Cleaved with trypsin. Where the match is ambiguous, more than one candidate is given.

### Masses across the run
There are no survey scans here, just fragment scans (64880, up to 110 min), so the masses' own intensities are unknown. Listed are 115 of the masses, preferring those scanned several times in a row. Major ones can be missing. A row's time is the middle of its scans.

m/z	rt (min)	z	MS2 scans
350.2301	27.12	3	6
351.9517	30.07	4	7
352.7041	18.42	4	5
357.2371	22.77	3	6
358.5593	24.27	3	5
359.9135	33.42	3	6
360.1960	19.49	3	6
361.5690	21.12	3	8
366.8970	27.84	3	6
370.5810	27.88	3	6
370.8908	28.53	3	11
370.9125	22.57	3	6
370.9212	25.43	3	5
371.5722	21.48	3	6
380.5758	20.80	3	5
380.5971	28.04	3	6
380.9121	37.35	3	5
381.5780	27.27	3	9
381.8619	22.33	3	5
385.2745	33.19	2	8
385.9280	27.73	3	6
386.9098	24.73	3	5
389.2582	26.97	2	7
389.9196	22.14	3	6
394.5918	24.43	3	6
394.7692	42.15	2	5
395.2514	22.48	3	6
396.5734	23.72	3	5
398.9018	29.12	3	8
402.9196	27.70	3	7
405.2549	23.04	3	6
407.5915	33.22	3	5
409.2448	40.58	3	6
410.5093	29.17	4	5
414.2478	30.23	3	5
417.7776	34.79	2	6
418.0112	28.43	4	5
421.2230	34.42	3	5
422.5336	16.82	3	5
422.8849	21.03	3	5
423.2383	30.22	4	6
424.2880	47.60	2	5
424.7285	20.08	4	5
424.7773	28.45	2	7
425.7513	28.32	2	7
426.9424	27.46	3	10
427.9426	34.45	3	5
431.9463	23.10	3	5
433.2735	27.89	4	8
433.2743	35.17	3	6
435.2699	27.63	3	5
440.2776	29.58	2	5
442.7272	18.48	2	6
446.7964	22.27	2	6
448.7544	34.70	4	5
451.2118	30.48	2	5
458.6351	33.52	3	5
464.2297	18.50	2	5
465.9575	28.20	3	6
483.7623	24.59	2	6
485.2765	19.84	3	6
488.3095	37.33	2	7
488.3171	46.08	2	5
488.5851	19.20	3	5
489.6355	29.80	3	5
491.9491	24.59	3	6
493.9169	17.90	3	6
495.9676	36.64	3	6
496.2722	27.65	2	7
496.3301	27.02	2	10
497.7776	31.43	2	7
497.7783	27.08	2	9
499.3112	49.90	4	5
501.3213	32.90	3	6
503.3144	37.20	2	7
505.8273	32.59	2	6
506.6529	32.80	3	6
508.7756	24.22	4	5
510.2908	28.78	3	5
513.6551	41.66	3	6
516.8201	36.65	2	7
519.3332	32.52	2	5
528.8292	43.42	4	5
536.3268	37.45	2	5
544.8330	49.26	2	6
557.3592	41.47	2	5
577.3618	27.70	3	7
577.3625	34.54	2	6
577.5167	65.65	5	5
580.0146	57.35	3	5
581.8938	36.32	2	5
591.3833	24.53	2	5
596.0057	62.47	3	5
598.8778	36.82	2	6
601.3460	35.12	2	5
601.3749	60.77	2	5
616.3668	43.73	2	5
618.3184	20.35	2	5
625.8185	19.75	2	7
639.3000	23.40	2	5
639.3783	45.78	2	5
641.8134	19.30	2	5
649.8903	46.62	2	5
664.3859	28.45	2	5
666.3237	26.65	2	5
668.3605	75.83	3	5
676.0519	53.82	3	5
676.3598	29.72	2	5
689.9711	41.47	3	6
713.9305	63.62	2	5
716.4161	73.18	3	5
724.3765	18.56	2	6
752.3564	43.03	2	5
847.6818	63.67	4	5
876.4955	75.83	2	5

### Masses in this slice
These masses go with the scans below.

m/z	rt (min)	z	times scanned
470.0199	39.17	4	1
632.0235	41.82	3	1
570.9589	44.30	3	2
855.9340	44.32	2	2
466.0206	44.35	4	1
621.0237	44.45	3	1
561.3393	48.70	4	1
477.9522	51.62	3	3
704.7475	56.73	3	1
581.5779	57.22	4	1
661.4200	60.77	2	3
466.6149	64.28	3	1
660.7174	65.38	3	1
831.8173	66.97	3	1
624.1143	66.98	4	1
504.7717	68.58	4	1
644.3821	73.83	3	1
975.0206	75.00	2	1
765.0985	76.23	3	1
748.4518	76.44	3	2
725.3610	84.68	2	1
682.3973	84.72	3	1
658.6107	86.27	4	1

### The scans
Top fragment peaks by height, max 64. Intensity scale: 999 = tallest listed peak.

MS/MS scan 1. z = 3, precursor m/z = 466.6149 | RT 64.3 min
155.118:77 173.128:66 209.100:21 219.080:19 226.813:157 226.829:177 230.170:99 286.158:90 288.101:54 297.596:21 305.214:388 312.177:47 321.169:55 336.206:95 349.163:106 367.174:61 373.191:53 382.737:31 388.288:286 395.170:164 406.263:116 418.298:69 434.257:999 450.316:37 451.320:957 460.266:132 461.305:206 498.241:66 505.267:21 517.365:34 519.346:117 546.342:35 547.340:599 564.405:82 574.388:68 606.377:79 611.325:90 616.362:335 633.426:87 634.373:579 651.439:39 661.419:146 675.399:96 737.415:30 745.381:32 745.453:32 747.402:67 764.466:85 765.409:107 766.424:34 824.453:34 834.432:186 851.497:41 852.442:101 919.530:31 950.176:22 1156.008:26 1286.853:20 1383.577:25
Plausible peptides:
1) (+304.21)-EISMS(-18.01)IK(+304.21) (90%)
Fragment matches: 219.080 int(SM), 288.101 int(SMS(-18.01)), 305.214 tag ion, 382.737 y4^2+, 406.263 a1, 434.257 b1, 451.320 y1, 519.346 a2, 547.340 b2, 564.405 y2, 606.377 a3, 616.362 b3-18, 633.426 y3, 634.373 b3, 737.415 a4, 747.402 b4-18, 764.466 y4, 765.409 b4, 834.432 b5, 851.497 y5

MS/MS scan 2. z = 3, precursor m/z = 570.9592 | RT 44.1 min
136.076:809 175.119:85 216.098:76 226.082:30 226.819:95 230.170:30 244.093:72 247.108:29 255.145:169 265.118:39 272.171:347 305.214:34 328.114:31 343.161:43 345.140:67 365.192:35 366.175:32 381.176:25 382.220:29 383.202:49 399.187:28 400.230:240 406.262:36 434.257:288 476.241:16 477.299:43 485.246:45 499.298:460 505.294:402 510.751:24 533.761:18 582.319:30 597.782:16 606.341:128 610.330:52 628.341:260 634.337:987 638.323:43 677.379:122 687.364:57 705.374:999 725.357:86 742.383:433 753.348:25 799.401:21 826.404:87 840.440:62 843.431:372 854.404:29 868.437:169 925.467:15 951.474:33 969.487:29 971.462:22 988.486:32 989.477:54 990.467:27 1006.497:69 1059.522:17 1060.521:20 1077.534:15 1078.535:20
Plausible peptides:
1) (+304.21)-EAEAYTNEVQPR (99%)
Fragment matches: 136.076 imm(Y), 175.119 y1, 216.098 int(TN), 226.082 int(NE-18), 244.093 int(NE), 247.108 int(YT-18), 255.145 y2-17, 265.118 int(YT), 272.171 y2, 305.214 tag ion, 343.161 int(NEV), 345.140 int(TNE), 382.220 y3-18, 383.202 y3-17, 400.230 y3, 406.262 a1, 434.257 b1, 477.299 a2, 499.298 y4, 505.294 b2, 606.341 a3, 610.330 y5-18, 628.341 y5, 634.337 b3, 677.379 a4, 687.364 b4-18, 705.374 b4, 725.357 y6-17, 742.383 y6, 826.404 y7-17, 840.440 a5, 843.431 y7, 868.437 b5, 951.474 b6-18, 969.487 b6, 988.486 y8-18, 989.477 y8-17, 1006.497 y8, 1059.522 y9-18, 1060.521 y9-18 isotope, 1077.534 y9

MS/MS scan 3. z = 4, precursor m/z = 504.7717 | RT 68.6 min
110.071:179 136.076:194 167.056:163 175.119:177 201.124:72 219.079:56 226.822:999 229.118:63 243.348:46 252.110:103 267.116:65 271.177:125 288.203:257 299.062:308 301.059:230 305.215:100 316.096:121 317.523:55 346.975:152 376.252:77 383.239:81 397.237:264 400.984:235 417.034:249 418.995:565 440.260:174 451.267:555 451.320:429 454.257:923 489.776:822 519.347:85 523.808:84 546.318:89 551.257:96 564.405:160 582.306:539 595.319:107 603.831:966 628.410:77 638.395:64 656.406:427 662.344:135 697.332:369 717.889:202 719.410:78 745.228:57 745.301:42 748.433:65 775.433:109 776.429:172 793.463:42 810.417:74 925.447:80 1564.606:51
Plausible peptides:
1) (+304.21)-ITHHNALDLDMYLR (99%)
Fragment matches: 110.071 imm(H), 136.076 imm(Y), 175.119 y1, 201.124 int(LD-28), 229.118 int(LD), 252.110 int(HN), 271.177 y2-17, 288.203 y2, 305.215 tag ion, 397.237 b4^2+, 451.267 y3, 454.257 b5^2+, 489.776 b6^2+, 519.347 b2, 546.318 b7^2+, 582.306 y4, 595.319 b8-17^2+, 603.831 b8^2+, 628.410 a3, 638.395 b3-18, 656.406 b3, 697.332 y5, 717.889 b10^2+, 793.463 b4, 810.417 y6, 925.447 y7

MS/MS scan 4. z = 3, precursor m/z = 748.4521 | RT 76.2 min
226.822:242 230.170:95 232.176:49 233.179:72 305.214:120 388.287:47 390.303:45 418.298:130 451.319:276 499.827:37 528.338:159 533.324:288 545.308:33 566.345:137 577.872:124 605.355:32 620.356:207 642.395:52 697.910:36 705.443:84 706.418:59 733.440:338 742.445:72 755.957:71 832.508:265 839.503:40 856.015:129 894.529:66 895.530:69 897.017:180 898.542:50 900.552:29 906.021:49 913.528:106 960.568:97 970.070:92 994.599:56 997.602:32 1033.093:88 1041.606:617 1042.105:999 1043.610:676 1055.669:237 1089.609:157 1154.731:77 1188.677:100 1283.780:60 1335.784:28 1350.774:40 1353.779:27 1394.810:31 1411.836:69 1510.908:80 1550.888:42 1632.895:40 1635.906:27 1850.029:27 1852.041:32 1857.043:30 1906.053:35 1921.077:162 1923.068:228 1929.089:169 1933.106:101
Plausible peptides:
1) (+304.21)-LDSIVQEVGK(+304.21)DK(+304.21) (99%)
Fragment matches: 305.214 tag ion, 390.303 a1, 418.298 b1, 451.319 y1, 499.827 y3^2+, 528.338 y4^2+, 533.324 b2, 566.345 y2, 577.872 y5^2+, 605.355 int(GK(+304.21)D), 620.356 b3, 642.395 y6^2+, 697.910 y7-17^2+, 705.443 a4, 706.418 y7^2+, 733.440 b4, 742.445 parent-18^3+, 755.957 y8^2+, 832.508 b5, 839.503 b10^2+, 856.015 y10^2+, 897.017 b11^2+, 913.528 y11^2+, 960.568 b6, 1055.669 y4, 1089.609 b7, 1154.731 y5, 1188.677 b8, 1283.780 y6, 1394.810 y7-17, 1411.836 y7, 1510.908 y8

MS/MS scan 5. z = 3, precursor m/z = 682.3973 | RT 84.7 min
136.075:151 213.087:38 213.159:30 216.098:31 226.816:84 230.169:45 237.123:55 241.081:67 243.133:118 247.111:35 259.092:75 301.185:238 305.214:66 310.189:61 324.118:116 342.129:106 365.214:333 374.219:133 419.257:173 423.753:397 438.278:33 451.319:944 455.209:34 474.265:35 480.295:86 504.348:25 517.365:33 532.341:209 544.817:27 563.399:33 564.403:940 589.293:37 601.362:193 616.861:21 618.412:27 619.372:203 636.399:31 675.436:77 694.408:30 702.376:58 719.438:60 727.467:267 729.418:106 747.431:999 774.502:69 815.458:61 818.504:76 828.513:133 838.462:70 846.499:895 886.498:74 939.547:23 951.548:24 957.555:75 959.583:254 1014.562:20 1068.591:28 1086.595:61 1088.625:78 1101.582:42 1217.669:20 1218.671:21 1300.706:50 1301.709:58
Plausible peptides:
1) (+304.21)-NLSQVIEETYLK(+304.21) (99%)
Fragment matches: 136.075 imm(Y), 213.159 int(VI), 216.098 int(SQ), 241.081 int(EE-18), 243.133 int(IE), 259.092 int(EE), 305.214 tag ion, 419.257 b1, 451.319 y1, 504.348 a2, 532.341 b2, 564.403 y2, 601.362 b3-18, 619.372 b3, 719.438 a4, 727.467 y3, 729.418 b4-18, 747.431 b4, 818.504 a5, 828.513 y4, 846.499 b5, 939.547 y5-18, 957.555 y5, 959.583 b6, 1068.591 y6-18, 1086.595 y6, 1088.625 b7, 1217.669 b8, 1218.671 b8 isotope, 1300.706 b9-18, 1301.709 b9-18 isotope
Looks chimeric with: (+304.21)-IVTGVTASQALLDEAVR/3 at m/z 683.06, with 474.265 y4, 517.365 b2, 589.293 y5, 618.412 b3, 675.436 b4, 702.376 y6, 774.502 b5, 815.458 y7, 886.498 y8, 1014.562 y9, 1101.582 y10

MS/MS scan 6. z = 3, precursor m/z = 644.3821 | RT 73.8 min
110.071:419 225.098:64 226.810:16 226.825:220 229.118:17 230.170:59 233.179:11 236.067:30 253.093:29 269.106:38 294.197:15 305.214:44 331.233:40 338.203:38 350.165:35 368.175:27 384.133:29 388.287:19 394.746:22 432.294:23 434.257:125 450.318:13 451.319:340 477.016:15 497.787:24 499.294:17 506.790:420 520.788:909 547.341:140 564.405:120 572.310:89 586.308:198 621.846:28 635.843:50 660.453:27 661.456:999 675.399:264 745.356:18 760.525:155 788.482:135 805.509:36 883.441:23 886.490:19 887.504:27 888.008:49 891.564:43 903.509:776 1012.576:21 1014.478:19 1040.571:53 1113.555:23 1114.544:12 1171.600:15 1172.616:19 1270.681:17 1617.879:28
Plausible peptides:
1) (+304.21)-EIQIDHMVPLK(+304.21) (99%)
Fragment matches: 110.071 imm(H), 225.098 int(DH-28), 229.118 int(ID), 253.093 int(DH), 269.106 int(HM), 305.214 tag ion, 331.233 y3^2+, 368.175 int(HMV), 384.133 int(DHM), 434.257 b1, 451.319 y1, 520.788 b6^2+, 547.341 b2, 564.405 y2, 586.308 b7^2+, 635.843 b8^2+, 661.456 y3, 675.399 b3, 760.525 y4, 788.482 b4, 886.490 b5-17, 891.564 y5, 903.509 b5, 1012.576 a6, 1040.571 b6, 1171.600 b7, 1270.681 b8

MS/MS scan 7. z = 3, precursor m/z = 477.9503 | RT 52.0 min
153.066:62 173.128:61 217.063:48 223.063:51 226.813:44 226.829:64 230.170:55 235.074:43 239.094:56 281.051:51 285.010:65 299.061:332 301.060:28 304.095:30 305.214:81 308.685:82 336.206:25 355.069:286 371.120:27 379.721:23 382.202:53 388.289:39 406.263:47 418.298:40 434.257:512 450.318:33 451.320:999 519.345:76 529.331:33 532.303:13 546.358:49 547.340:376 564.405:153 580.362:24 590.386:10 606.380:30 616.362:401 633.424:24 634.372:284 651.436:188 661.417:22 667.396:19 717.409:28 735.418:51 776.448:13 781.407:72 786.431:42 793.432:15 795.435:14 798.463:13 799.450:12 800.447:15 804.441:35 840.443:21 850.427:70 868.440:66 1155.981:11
Against scan 1, the neutral mass is about 34.01 Da heavier. Shared peaks include scan 1's b1, b2, b3, y1 and y2. Moved by the same mass: that scan's b5 to 868.440.
Plausible peptides:
1) (+304.21)-EISM(+15.99)SIK(+304.21) (99%)
Fragment matches: 217.063 int(SM(+15.99)-18), 235.074 int(SM(+15.99)), 305.214 tag ion, 406.263 a1, 434.257 b1, 451.320 y1, 519.345 a2, 529.331 b2-18, 547.340 b2, 564.405 y2, 606.380 a3, 616.362 b3-18, 633.424 y3-18, 634.372 b3, 651.436 y3, 717.409 b4-64, 781.407 b4, 804.441 b5-64, 840.443 a5, 850.427 b5-18, 868.440 b5

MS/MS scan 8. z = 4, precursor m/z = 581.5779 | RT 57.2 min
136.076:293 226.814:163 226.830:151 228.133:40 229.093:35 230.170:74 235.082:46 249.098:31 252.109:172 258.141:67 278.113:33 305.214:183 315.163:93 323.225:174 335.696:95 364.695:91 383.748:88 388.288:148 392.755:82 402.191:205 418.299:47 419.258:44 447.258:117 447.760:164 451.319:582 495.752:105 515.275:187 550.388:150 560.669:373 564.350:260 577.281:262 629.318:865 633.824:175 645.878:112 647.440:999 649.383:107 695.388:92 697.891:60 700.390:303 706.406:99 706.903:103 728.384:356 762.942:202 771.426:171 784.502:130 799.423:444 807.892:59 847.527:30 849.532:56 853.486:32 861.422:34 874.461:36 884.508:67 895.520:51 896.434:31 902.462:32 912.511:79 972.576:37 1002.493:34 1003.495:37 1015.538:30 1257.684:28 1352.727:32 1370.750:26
Plausible peptides:
1) RNMINVALNNGTLQHPVK(+304.21) (99%)
Fragment matches: 228.133 int(IN), 229.093 int(NN), 258.141 b4^2+, 305.214 tag ion, 315.163 b5^2+, 364.695 b6^2+, 392.755 y4^2+, 402.191 b3, 451.319 y1, 515.275 b4, 550.388 y2, 629.318 b5, 647.440 y3, 649.383 y9^2+, 697.891 y10-17^2+, 700.390 a6, 706.406 y10^2+, 706.903 y10^2+ isotope, 728.384 b6, 762.942 y11^2+, 771.426 a7, 784.502 y4, 799.423 b7, 884.508 a8, 912.511 b8

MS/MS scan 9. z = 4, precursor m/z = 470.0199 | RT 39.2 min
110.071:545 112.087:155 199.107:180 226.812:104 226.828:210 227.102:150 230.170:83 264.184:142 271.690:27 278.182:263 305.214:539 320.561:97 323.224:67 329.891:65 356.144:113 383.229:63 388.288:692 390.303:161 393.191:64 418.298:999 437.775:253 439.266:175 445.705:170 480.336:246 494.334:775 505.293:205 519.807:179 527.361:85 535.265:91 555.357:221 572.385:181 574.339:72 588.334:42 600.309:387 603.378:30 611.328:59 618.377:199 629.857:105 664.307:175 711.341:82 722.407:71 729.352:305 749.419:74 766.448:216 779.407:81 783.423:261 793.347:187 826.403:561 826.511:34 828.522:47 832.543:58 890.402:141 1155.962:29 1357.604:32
Plausible peptides:
1) (+304.21)-LHK(+304.21)PEEAAAM(+15.99)R (99%)
Fragment matches: 110.071 imm(H), 112.087 imm(R-17), 278.182 b2^2+, 305.214 tag ion, 329.891 b3^3+, 356.144 int(PEE), 390.303 a1, 393.191 y3, 418.298 b1, 445.705 y8^2+, 494.334 b3^2+, 527.361 a2, 535.265 y5, 555.357 b2, 600.309 y6-64, 664.307 y6, 729.352 y7-64, 793.347 y7, 826.403 y8-64, 890.402 y8

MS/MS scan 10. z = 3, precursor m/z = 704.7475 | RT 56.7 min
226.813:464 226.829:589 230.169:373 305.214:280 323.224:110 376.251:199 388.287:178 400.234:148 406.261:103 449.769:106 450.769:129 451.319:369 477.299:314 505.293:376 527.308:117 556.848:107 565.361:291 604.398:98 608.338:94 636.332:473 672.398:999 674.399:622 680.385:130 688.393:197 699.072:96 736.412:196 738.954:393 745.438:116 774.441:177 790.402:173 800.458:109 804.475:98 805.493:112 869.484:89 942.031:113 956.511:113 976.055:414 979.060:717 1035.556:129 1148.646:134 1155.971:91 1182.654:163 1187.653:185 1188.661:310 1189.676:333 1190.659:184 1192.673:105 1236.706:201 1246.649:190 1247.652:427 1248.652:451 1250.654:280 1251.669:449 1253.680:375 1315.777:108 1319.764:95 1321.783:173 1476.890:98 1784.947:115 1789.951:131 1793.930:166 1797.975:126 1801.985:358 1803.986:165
Plausible peptides:
1) (+304.21)-AEMPGPLK(+304.21)DNK(+304.21) (99%)
Fragment matches: 305.214 tag ion, 376.251 b1, 451.319 y1, 477.299 a2, 505.293 b2, 556.848 y4^2+, 565.361 y2, 608.338 a3, 636.332 b3, 680.385 y3, 699.072 parent-17^3+, 738.954 y8^2+, 774.441 b9^2+, 790.402 b5, 804.475 y9^2+, 1476.890 y8

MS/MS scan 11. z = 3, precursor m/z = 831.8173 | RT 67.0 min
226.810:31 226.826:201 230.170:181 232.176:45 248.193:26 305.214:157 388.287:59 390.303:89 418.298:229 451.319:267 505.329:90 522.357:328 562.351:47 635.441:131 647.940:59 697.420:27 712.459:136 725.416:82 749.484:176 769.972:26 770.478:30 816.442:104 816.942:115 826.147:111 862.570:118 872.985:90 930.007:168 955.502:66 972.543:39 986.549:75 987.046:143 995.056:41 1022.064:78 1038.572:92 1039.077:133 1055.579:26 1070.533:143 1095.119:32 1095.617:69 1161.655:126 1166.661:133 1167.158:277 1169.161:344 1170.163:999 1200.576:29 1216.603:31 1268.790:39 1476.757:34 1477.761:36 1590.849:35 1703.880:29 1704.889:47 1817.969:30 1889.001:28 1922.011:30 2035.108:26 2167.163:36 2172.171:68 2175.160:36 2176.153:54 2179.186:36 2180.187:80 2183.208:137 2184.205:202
Plausible peptides:
1) (+304.21)-LSGYTEDEK(+304.21)LNIAK(+304.21) (99%)
Fragment matches: 305.214 tag ion, 390.303 a1, 418.298 b1, 451.319 y1, 505.329 b2, 522.357 y2, 562.351 b3, 635.441 y3, 647.940 y6^2+, 697.420 a4, 712.459 y7^2+, 725.416 b4, 749.484 y4, 769.972 y8^2+, 770.478 y8^2+ isotope, 816.442 b9^2+, 816.942 b9^2+ isotope, 826.147 parent-17^3+, 862.570 y5, 872.985 b10^2+, 930.007 b11^2+, 955.502 b6, 986.549 b12^2+, 987.046 b12^2+ isotope, 995.056 y12^2+, 1022.064 b13^2+, 1038.572 y13^2+, 1039.077 y13^2+ isotope, 1070.533 b7

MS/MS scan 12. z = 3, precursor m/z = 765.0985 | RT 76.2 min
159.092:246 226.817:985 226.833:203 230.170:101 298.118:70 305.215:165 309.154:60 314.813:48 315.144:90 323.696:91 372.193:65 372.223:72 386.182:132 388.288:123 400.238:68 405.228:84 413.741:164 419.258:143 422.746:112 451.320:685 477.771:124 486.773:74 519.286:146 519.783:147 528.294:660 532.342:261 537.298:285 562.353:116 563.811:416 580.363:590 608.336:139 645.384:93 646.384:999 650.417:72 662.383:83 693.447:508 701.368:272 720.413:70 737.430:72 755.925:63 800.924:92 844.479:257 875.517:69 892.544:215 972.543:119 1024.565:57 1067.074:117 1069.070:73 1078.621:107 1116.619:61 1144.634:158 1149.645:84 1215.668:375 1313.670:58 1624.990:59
Plausible peptides:
1) (+304.21)-NINPTQTAAWQALQ(+0.98)K(+304.21) (99%)
Fragment matches: 159.092 imm(W), 305.215 tag ion, 315.144 int(WQ), 386.182 int(AWQ), 419.258 b1, 451.320 y1, 532.342 b2, 562.353 y2-18, 580.363 y2, 646.384 b3, 693.447 y3, 844.479 b5, 875.517 y5-17, 892.544 y5, 972.543 b6, 1078.621 y6, 1144.634 b8, 1215.668 b9

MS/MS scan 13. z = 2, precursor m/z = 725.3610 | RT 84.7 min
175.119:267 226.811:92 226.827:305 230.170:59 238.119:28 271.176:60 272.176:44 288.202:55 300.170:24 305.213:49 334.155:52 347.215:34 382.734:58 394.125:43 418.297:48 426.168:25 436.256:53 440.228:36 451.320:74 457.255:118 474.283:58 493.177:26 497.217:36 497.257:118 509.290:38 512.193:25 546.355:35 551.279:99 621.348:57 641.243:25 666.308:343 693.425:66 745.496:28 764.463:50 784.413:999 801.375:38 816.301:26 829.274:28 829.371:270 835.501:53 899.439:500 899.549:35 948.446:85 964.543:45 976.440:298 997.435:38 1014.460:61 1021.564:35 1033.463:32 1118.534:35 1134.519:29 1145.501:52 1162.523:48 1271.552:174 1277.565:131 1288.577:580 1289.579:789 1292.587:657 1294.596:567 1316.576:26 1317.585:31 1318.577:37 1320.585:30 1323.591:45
Plausible peptides:
1) (+304.21)-MDDYFWLR (99%)
Fragment matches: 175.119 y1, 271.176 y2-17, 272.176 int(WL-28), 288.202 y2, 300.170 int(WL), 305.213 tag ion, 334.155 int(FW), 394.125 int(DDY), 426.168 int(DYF), 436.256 b1, 457.255 y3-17, 474.283 y3, 497.217 int(YFW), 551.279 b2, 621.348 y4, 666.308 b3, 784.413 y5, 801.375 a4, 829.371 b4, 899.439 y6, 948.446 a5, 976.440 b5, 997.435 y7-17, 1014.460 y7, 1134.519 a6, 1162.523 b6

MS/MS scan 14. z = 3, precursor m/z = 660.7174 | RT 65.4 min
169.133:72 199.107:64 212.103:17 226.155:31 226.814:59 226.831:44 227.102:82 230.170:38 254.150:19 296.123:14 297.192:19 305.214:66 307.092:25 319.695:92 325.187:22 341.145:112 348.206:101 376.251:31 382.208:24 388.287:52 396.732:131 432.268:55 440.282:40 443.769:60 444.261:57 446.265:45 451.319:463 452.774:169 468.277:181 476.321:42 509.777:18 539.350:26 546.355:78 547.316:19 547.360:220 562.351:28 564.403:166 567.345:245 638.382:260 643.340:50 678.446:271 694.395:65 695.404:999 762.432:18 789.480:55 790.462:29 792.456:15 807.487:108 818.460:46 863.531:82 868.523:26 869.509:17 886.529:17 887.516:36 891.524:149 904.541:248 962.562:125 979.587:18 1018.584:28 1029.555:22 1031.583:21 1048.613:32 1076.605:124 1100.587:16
Plausible peptides:
1) (+304.21)-YVAGPVANPENLK(+304.21) (99%)
Fragment matches: 199.107 int(PE-28), 212.103 int(NP), 227.102 int(PE), 254.150 int(GPV), 305.214 tag ion, 325.187 int(VAGP), 341.145 int(NPE), 382.208 int(PVAN), 440.282 a1, 443.769 y5-18^2+, 444.261 y5-17^2+, 451.319 y1, 452.774 y5^2+, 468.277 b1, 539.350 a2, 564.403 y2, 567.345 b2, 638.382 b3, 678.446 y3, 695.404 b4, 789.480 y4-18, 790.462 y4-17, 792.456 b5, 807.487 y4, 863.531 a6, 886.529 y5-18, 887.516 y5-17, 891.524 b6, 904.541 y5, 962.562 b7, 1018.584 y6, 1048.613 a8, 1076.605 b8

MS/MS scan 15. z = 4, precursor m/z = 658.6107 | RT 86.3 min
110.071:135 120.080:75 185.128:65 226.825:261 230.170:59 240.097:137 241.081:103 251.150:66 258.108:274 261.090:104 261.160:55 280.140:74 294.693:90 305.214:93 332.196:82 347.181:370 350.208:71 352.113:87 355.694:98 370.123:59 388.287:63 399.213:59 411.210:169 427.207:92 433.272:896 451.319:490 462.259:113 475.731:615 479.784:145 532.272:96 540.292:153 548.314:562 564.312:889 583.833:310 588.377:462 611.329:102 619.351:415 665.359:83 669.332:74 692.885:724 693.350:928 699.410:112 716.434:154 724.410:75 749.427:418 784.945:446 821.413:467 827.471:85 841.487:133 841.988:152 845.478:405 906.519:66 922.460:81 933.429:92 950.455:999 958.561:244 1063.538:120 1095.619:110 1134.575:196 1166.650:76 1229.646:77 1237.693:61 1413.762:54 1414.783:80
Plausible peptides:
1) (+304.21)-QMEQELAIFAAHLEQHK(+304.21) (99%)
Fragment matches: 110.071 imm(H), 120.080 imm(F), 185.128 int(LA), 240.097 int(EQ-18), 251.150 int(HL), 258.108 int(EQ), 261.090 int(ME), 261.160 int(IF), 280.140 int(AAH), 294.693 y2^2+, 305.214 tag ion, 332.196 int(AIF), 350.208 y3-17^2+, 427.207 int(FAAH), 433.272 b1, 451.319 y1, 462.259 y9^3+, 479.784 y5^2+, 548.314 y6^2+, 564.312 b2, 583.833 y7^2+, 588.377 y2, 619.351 y8^2+, 665.359 a3, 692.885 y9^2+, 693.350 b3, 699.410 y3-17, 716.434 y3, 749.427 y10^2+, 784.945 y11^2+, 821.413 b4, 827.471 y4-18, 841.487 y12^2+, 841.988 y12^2+ isotope, 845.478 y4, 922.460 a5, 933.429 b5-17, 950.455 b5, 958.561 y5, 1063.538 b6, 1095.619 y6, 1134.575 b7, 1166.650 y7, 1229.646 b8-18, 1237.693 y8

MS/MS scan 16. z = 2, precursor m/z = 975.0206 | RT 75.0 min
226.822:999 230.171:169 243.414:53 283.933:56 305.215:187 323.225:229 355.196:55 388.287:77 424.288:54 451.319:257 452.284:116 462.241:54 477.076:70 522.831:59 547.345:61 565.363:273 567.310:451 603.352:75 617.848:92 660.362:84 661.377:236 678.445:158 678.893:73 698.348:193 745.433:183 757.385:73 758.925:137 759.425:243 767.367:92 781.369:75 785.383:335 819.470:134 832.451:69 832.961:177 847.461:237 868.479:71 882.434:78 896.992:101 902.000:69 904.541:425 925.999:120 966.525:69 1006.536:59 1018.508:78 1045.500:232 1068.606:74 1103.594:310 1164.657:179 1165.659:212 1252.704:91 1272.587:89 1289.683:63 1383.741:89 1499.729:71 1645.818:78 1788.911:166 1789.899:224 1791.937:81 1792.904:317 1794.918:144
Plausible peptides:
1) (+304.21)-FDMSPYPEINK(+304.21) (99%)
Fragment matches: 305.215 tag ion, 424.288 a1, 451.319 y1, 452.284 b1, 565.363 y2, 567.310 b2, 678.445 y3, 698.348 b3, 757.385 a4, 767.367 b4-18, 785.383 b4, 882.434 b5, 904.541 y5, 1045.500 b6, 1164.657 y7, 1165.659 y7 isotope

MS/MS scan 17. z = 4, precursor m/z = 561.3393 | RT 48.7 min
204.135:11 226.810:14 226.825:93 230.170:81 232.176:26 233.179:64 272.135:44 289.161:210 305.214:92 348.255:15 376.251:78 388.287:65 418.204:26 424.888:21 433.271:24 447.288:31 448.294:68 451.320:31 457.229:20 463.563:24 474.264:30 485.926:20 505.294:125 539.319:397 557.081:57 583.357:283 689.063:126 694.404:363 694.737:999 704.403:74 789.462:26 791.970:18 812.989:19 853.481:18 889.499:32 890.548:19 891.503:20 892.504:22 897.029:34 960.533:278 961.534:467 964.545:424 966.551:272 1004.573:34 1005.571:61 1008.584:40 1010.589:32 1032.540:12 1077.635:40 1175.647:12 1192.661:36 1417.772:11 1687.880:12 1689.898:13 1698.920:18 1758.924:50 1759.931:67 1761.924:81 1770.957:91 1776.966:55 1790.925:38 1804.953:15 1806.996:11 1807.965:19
Plausible peptides:
1) (+304.21)-AEIK(+304.21)DLNK(+304.21)ENR (99%)
Fragment matches: 272.135 y2-17, 289.161 y2, 305.214 tag ion, 348.255 a1, 376.251 b1, 418.204 y3, 474.264 y5-17^2+, 505.294 b2, 539.319 y6^2+, 557.081 parent-17^4+, 583.357 b5^2+, 812.989 y8^2+, 964.545 y5, 1077.635 y6, 1192.661 y7

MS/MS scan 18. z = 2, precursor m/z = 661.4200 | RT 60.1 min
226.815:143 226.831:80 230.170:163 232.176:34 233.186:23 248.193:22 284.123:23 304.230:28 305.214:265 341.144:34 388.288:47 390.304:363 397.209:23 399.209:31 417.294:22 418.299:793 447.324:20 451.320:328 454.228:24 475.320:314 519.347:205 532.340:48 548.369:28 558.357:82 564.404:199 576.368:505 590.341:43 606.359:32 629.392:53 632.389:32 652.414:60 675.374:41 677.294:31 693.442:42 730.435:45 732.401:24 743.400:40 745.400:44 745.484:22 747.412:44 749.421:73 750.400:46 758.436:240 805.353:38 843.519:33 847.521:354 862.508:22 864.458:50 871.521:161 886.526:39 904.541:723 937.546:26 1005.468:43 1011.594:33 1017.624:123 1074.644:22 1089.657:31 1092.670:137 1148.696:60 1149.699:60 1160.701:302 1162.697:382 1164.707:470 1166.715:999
Plausible peptides:
1) (+304.21)-LGPGELK(+304.21) (98%)
Fragment matches: 284.123 int(PGE), 305.214 tag ion, 341.144 int(GPGE), 390.304 a1, 397.209 int(PGEL), 418.299 b1, 447.324 a2, 451.320 y1, 475.320 b2, 564.404 y2, 629.392 b4, 652.414 parent-18^2+, 693.442 y3, 758.436 b5, 847.521 y5, 871.521 b6, 886.526 y6-18, 904.541 y6
Looks chimeric with: (+304.21)-GIMGSNISIQYDSHR/3 at m/z 661.34, with 399.209 y3, 606.359 b3, 805.353 y6, 864.458 b6, 1005.468 y8

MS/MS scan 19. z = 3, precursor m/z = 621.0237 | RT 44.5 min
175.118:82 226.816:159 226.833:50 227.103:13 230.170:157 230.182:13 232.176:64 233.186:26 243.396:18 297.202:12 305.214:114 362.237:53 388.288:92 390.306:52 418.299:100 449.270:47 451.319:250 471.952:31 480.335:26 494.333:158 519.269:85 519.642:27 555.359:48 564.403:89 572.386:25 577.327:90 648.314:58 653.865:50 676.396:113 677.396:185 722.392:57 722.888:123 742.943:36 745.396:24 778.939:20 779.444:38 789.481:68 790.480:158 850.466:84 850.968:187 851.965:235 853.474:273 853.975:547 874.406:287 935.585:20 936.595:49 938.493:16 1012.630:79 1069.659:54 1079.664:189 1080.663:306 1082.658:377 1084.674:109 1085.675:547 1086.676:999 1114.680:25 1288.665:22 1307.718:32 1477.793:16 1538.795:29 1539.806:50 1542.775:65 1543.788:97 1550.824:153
Relative to scan 9, this peptide measures about 16.00 Da lighter. The peaks in common include scan 9's b1, b2 and b3^2+. Shifted by that mass: that scan's y5 to 519.269, y6 to 648.314, y8 to 874.406.
Plausible peptides:
1) (+304.21)-LHK(+304.21)PEEAAAMR (90%)
Fragment matches: 175.118 y1, 305.214 tag ion, 390.306 a1, 418.299 b1, 494.333 b3^2+, 519.269 y5, 555.359 b2, 648.314 y6, 653.865 y9^2+, 722.392 y10^2+, 742.943 b8^2+, 874.406 y8

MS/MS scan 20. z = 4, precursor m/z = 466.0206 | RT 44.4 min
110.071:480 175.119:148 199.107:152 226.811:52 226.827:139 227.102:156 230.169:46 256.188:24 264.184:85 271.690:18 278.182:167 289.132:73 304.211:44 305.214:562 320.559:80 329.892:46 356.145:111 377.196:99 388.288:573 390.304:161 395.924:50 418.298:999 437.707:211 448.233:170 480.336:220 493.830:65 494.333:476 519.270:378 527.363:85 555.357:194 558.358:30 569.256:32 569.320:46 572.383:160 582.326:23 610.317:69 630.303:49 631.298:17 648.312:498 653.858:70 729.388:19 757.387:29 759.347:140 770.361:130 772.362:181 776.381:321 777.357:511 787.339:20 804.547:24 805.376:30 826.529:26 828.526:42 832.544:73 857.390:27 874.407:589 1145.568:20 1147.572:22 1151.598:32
Same neutral mass as scan 19, in a different charge state and at about the same time. The peaks in common include scan 19's b1, b2, b3^2+, y1, y5, y6, y8 and y9^2+.
Plausible peptides:
1) (+304.21)-LHK(+304.21)PEEAAAMR (99%)
Fragment matches: 110.071 imm(H), 175.119 y1, 199.107 int(PE-28), 227.102 int(PE), 278.182 b2^2+, 289.132 y2-17, 305.214 tag ion, 329.892 b3^3+, 356.145 int(PEE), 377.196 y3, 390.304 a1, 418.298 b1, 437.707 y8^2+, 448.233 y4, 494.333 b3^2+, 519.270 y5, 527.363 a2, 555.357 b2, 569.256 int(PEEAAA), 630.303 y6-18, 648.312 y6, 653.858 y9^2+, 759.347 y7-18, 777.357 y7, 874.407 y8

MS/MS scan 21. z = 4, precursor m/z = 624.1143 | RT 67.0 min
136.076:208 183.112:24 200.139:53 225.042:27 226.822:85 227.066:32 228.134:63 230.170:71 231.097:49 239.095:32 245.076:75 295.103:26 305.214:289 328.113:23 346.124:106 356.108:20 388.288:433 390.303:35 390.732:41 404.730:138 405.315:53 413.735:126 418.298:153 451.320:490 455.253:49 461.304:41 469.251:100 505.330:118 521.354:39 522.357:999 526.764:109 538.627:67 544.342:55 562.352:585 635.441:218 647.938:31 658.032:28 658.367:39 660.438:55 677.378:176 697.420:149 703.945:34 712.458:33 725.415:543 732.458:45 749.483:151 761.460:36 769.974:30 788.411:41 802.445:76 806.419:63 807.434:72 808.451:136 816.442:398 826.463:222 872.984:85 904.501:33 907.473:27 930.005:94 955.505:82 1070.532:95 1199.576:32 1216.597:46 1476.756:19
Same neutral mass as scan 11, at another charge and at about the same time. Recurring here: that scan's b11^2+, y1, y2, y3, y4, y6^2+, y7^2+ and y8^2+.
Plausible peptides:
1) (+304.21)-LSGYTEDEK(+304.21)LNIAK(+304.21) (99%)
Fragment matches: 136.076 imm(Y), 200.139 int(LN-28), 227.066 int(ED-18), 228.134 int(LN), 231.097 int(TE), 245.076 int(ED), 305.214 tag ion, 328.113 int(TED-18), 346.124 int(TED), 390.303 a1, 418.298 b1, 451.320 y1, 505.330 b2, 522.357 y2, 544.342 b3-18, 562.352 b3, 635.441 y3, 647.938 y6^2+, 660.438 int(K(+304.21)LN), 677.378 int(DEK(+304.21)), 697.420 a4, 703.945 y7-17^2+, 712.458 y7^2+, 725.415 b4, 732.458 y4-17, 749.483 y4, 761.460 y8-17^2+, 769.974 y8^2+, 806.419 int(EDEK(+304.21)), 807.434 b9-18^2+, 808.451 b5-18, 816.442 b9^2+, 826.463 b5, 872.984 b10^2+, 930.005 b11^2+, 955.505 b6, 1070.532 b7, 1199.576 b8

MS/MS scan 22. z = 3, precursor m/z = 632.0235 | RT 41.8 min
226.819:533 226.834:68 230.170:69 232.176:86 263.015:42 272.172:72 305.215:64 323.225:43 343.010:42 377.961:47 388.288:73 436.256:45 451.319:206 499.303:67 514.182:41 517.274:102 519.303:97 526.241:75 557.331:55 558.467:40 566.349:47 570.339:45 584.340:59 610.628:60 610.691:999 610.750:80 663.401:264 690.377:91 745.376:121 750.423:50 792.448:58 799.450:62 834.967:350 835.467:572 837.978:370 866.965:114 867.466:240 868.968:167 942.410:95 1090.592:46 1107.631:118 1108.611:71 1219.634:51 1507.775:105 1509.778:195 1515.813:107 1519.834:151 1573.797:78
Plausible peptides:
1) (+304.21)-MK(+304.21)EM(+15.99)SPDK(+304.21) (90%)
Fragment matches: 305.215 tag ion, 436.256 b1, 451.319 y1, 499.303 b3^2+, 566.349 y2, 610.691 parent-64^3+, 663.401 y3, 750.423 y4

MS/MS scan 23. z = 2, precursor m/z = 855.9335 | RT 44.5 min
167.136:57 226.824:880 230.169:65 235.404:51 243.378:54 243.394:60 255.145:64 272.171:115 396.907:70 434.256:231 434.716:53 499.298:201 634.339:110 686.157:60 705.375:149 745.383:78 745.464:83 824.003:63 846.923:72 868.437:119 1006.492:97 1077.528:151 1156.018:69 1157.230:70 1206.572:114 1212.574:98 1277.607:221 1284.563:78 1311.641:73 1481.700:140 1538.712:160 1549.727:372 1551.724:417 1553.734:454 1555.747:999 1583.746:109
The same neutral mass as scan 2, at another charge and at about the same time. The peaks in common include scan 2's b1, b3, b4, b5, y2, y4, y8 and y9.
Plausible peptides:
1) (+304.21)-EAEAYTNEVQPR (99%)
Fragment matches: 255.145 y2-17, 272.171 y2, 434.256 b1, 499.298 y4, 634.339 b3, 705.375 b4, 846.923 parent-18^2+, 868.437 b5, 1006.492 y8, 1077.528 y9, 1206.572 y10, 1212.574 b8, 1277.607 y11, 1311.641 b9

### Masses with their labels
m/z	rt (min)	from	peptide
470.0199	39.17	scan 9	(+304.21)-LHK(+304.21)PEEAAAM(+15.99)R
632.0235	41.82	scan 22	(+304.21)-MK(+304.21)EM(+15.99)SPDK(+304.21)
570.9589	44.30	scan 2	(+304.21)-EAEAYTNEVQPR
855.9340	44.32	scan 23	(+304.21)-EAEAYTNEVQPR
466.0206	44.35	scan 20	(+304.21)-LHK(+304.21)PEEAAAMR
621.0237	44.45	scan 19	(+304.21)-LHK(+304.21)PEEAAAMR
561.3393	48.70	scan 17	(+304.21)-AEIK(+304.21)DLNK(+304.21)ENR
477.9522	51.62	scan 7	(+304.21)-EISM(+15.99)SIK(+304.21)
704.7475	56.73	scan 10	(+304.21)-AEMPGPLK(+304.21)DNK(+304.21)
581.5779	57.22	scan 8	RNMINVALNNGTLQHPVK(+304.21)
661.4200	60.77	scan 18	(+304.21)-LGPGELK(+304.21)
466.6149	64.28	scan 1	(+304.21)-EISMS(-18.01)IK(+304.21)
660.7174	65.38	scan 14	(+304.21)-YVAGPVANPENLK(+304.21)
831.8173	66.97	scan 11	(+304.21)-LSGYTEDEK(+304.21)LNIAK(+304.21)
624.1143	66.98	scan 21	(+304.21)-LSGYTEDEK(+304.21)LNIAK(+304.21)
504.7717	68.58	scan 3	(+304.21)-ITHHNALDLDMYLR
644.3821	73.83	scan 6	(+304.21)-EIQIDHMVPLK(+304.21)
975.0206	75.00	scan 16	(+304.21)-FDMSPYPEINK(+304.21)
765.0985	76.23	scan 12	(+304.21)-NINPTQTAAWQALQ(+0.98)K(+304.21)
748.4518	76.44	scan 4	(+304.21)-LDSIVQEVGK(+304.21)DK(+304.21)
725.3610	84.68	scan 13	(+304.21)-MDDYFWLR
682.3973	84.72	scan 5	(+304.21)-NLSQVIEETYLK(+304.21)
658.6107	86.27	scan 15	(+304.21)-QMEQELAIFAAHLEQHK(+304.21)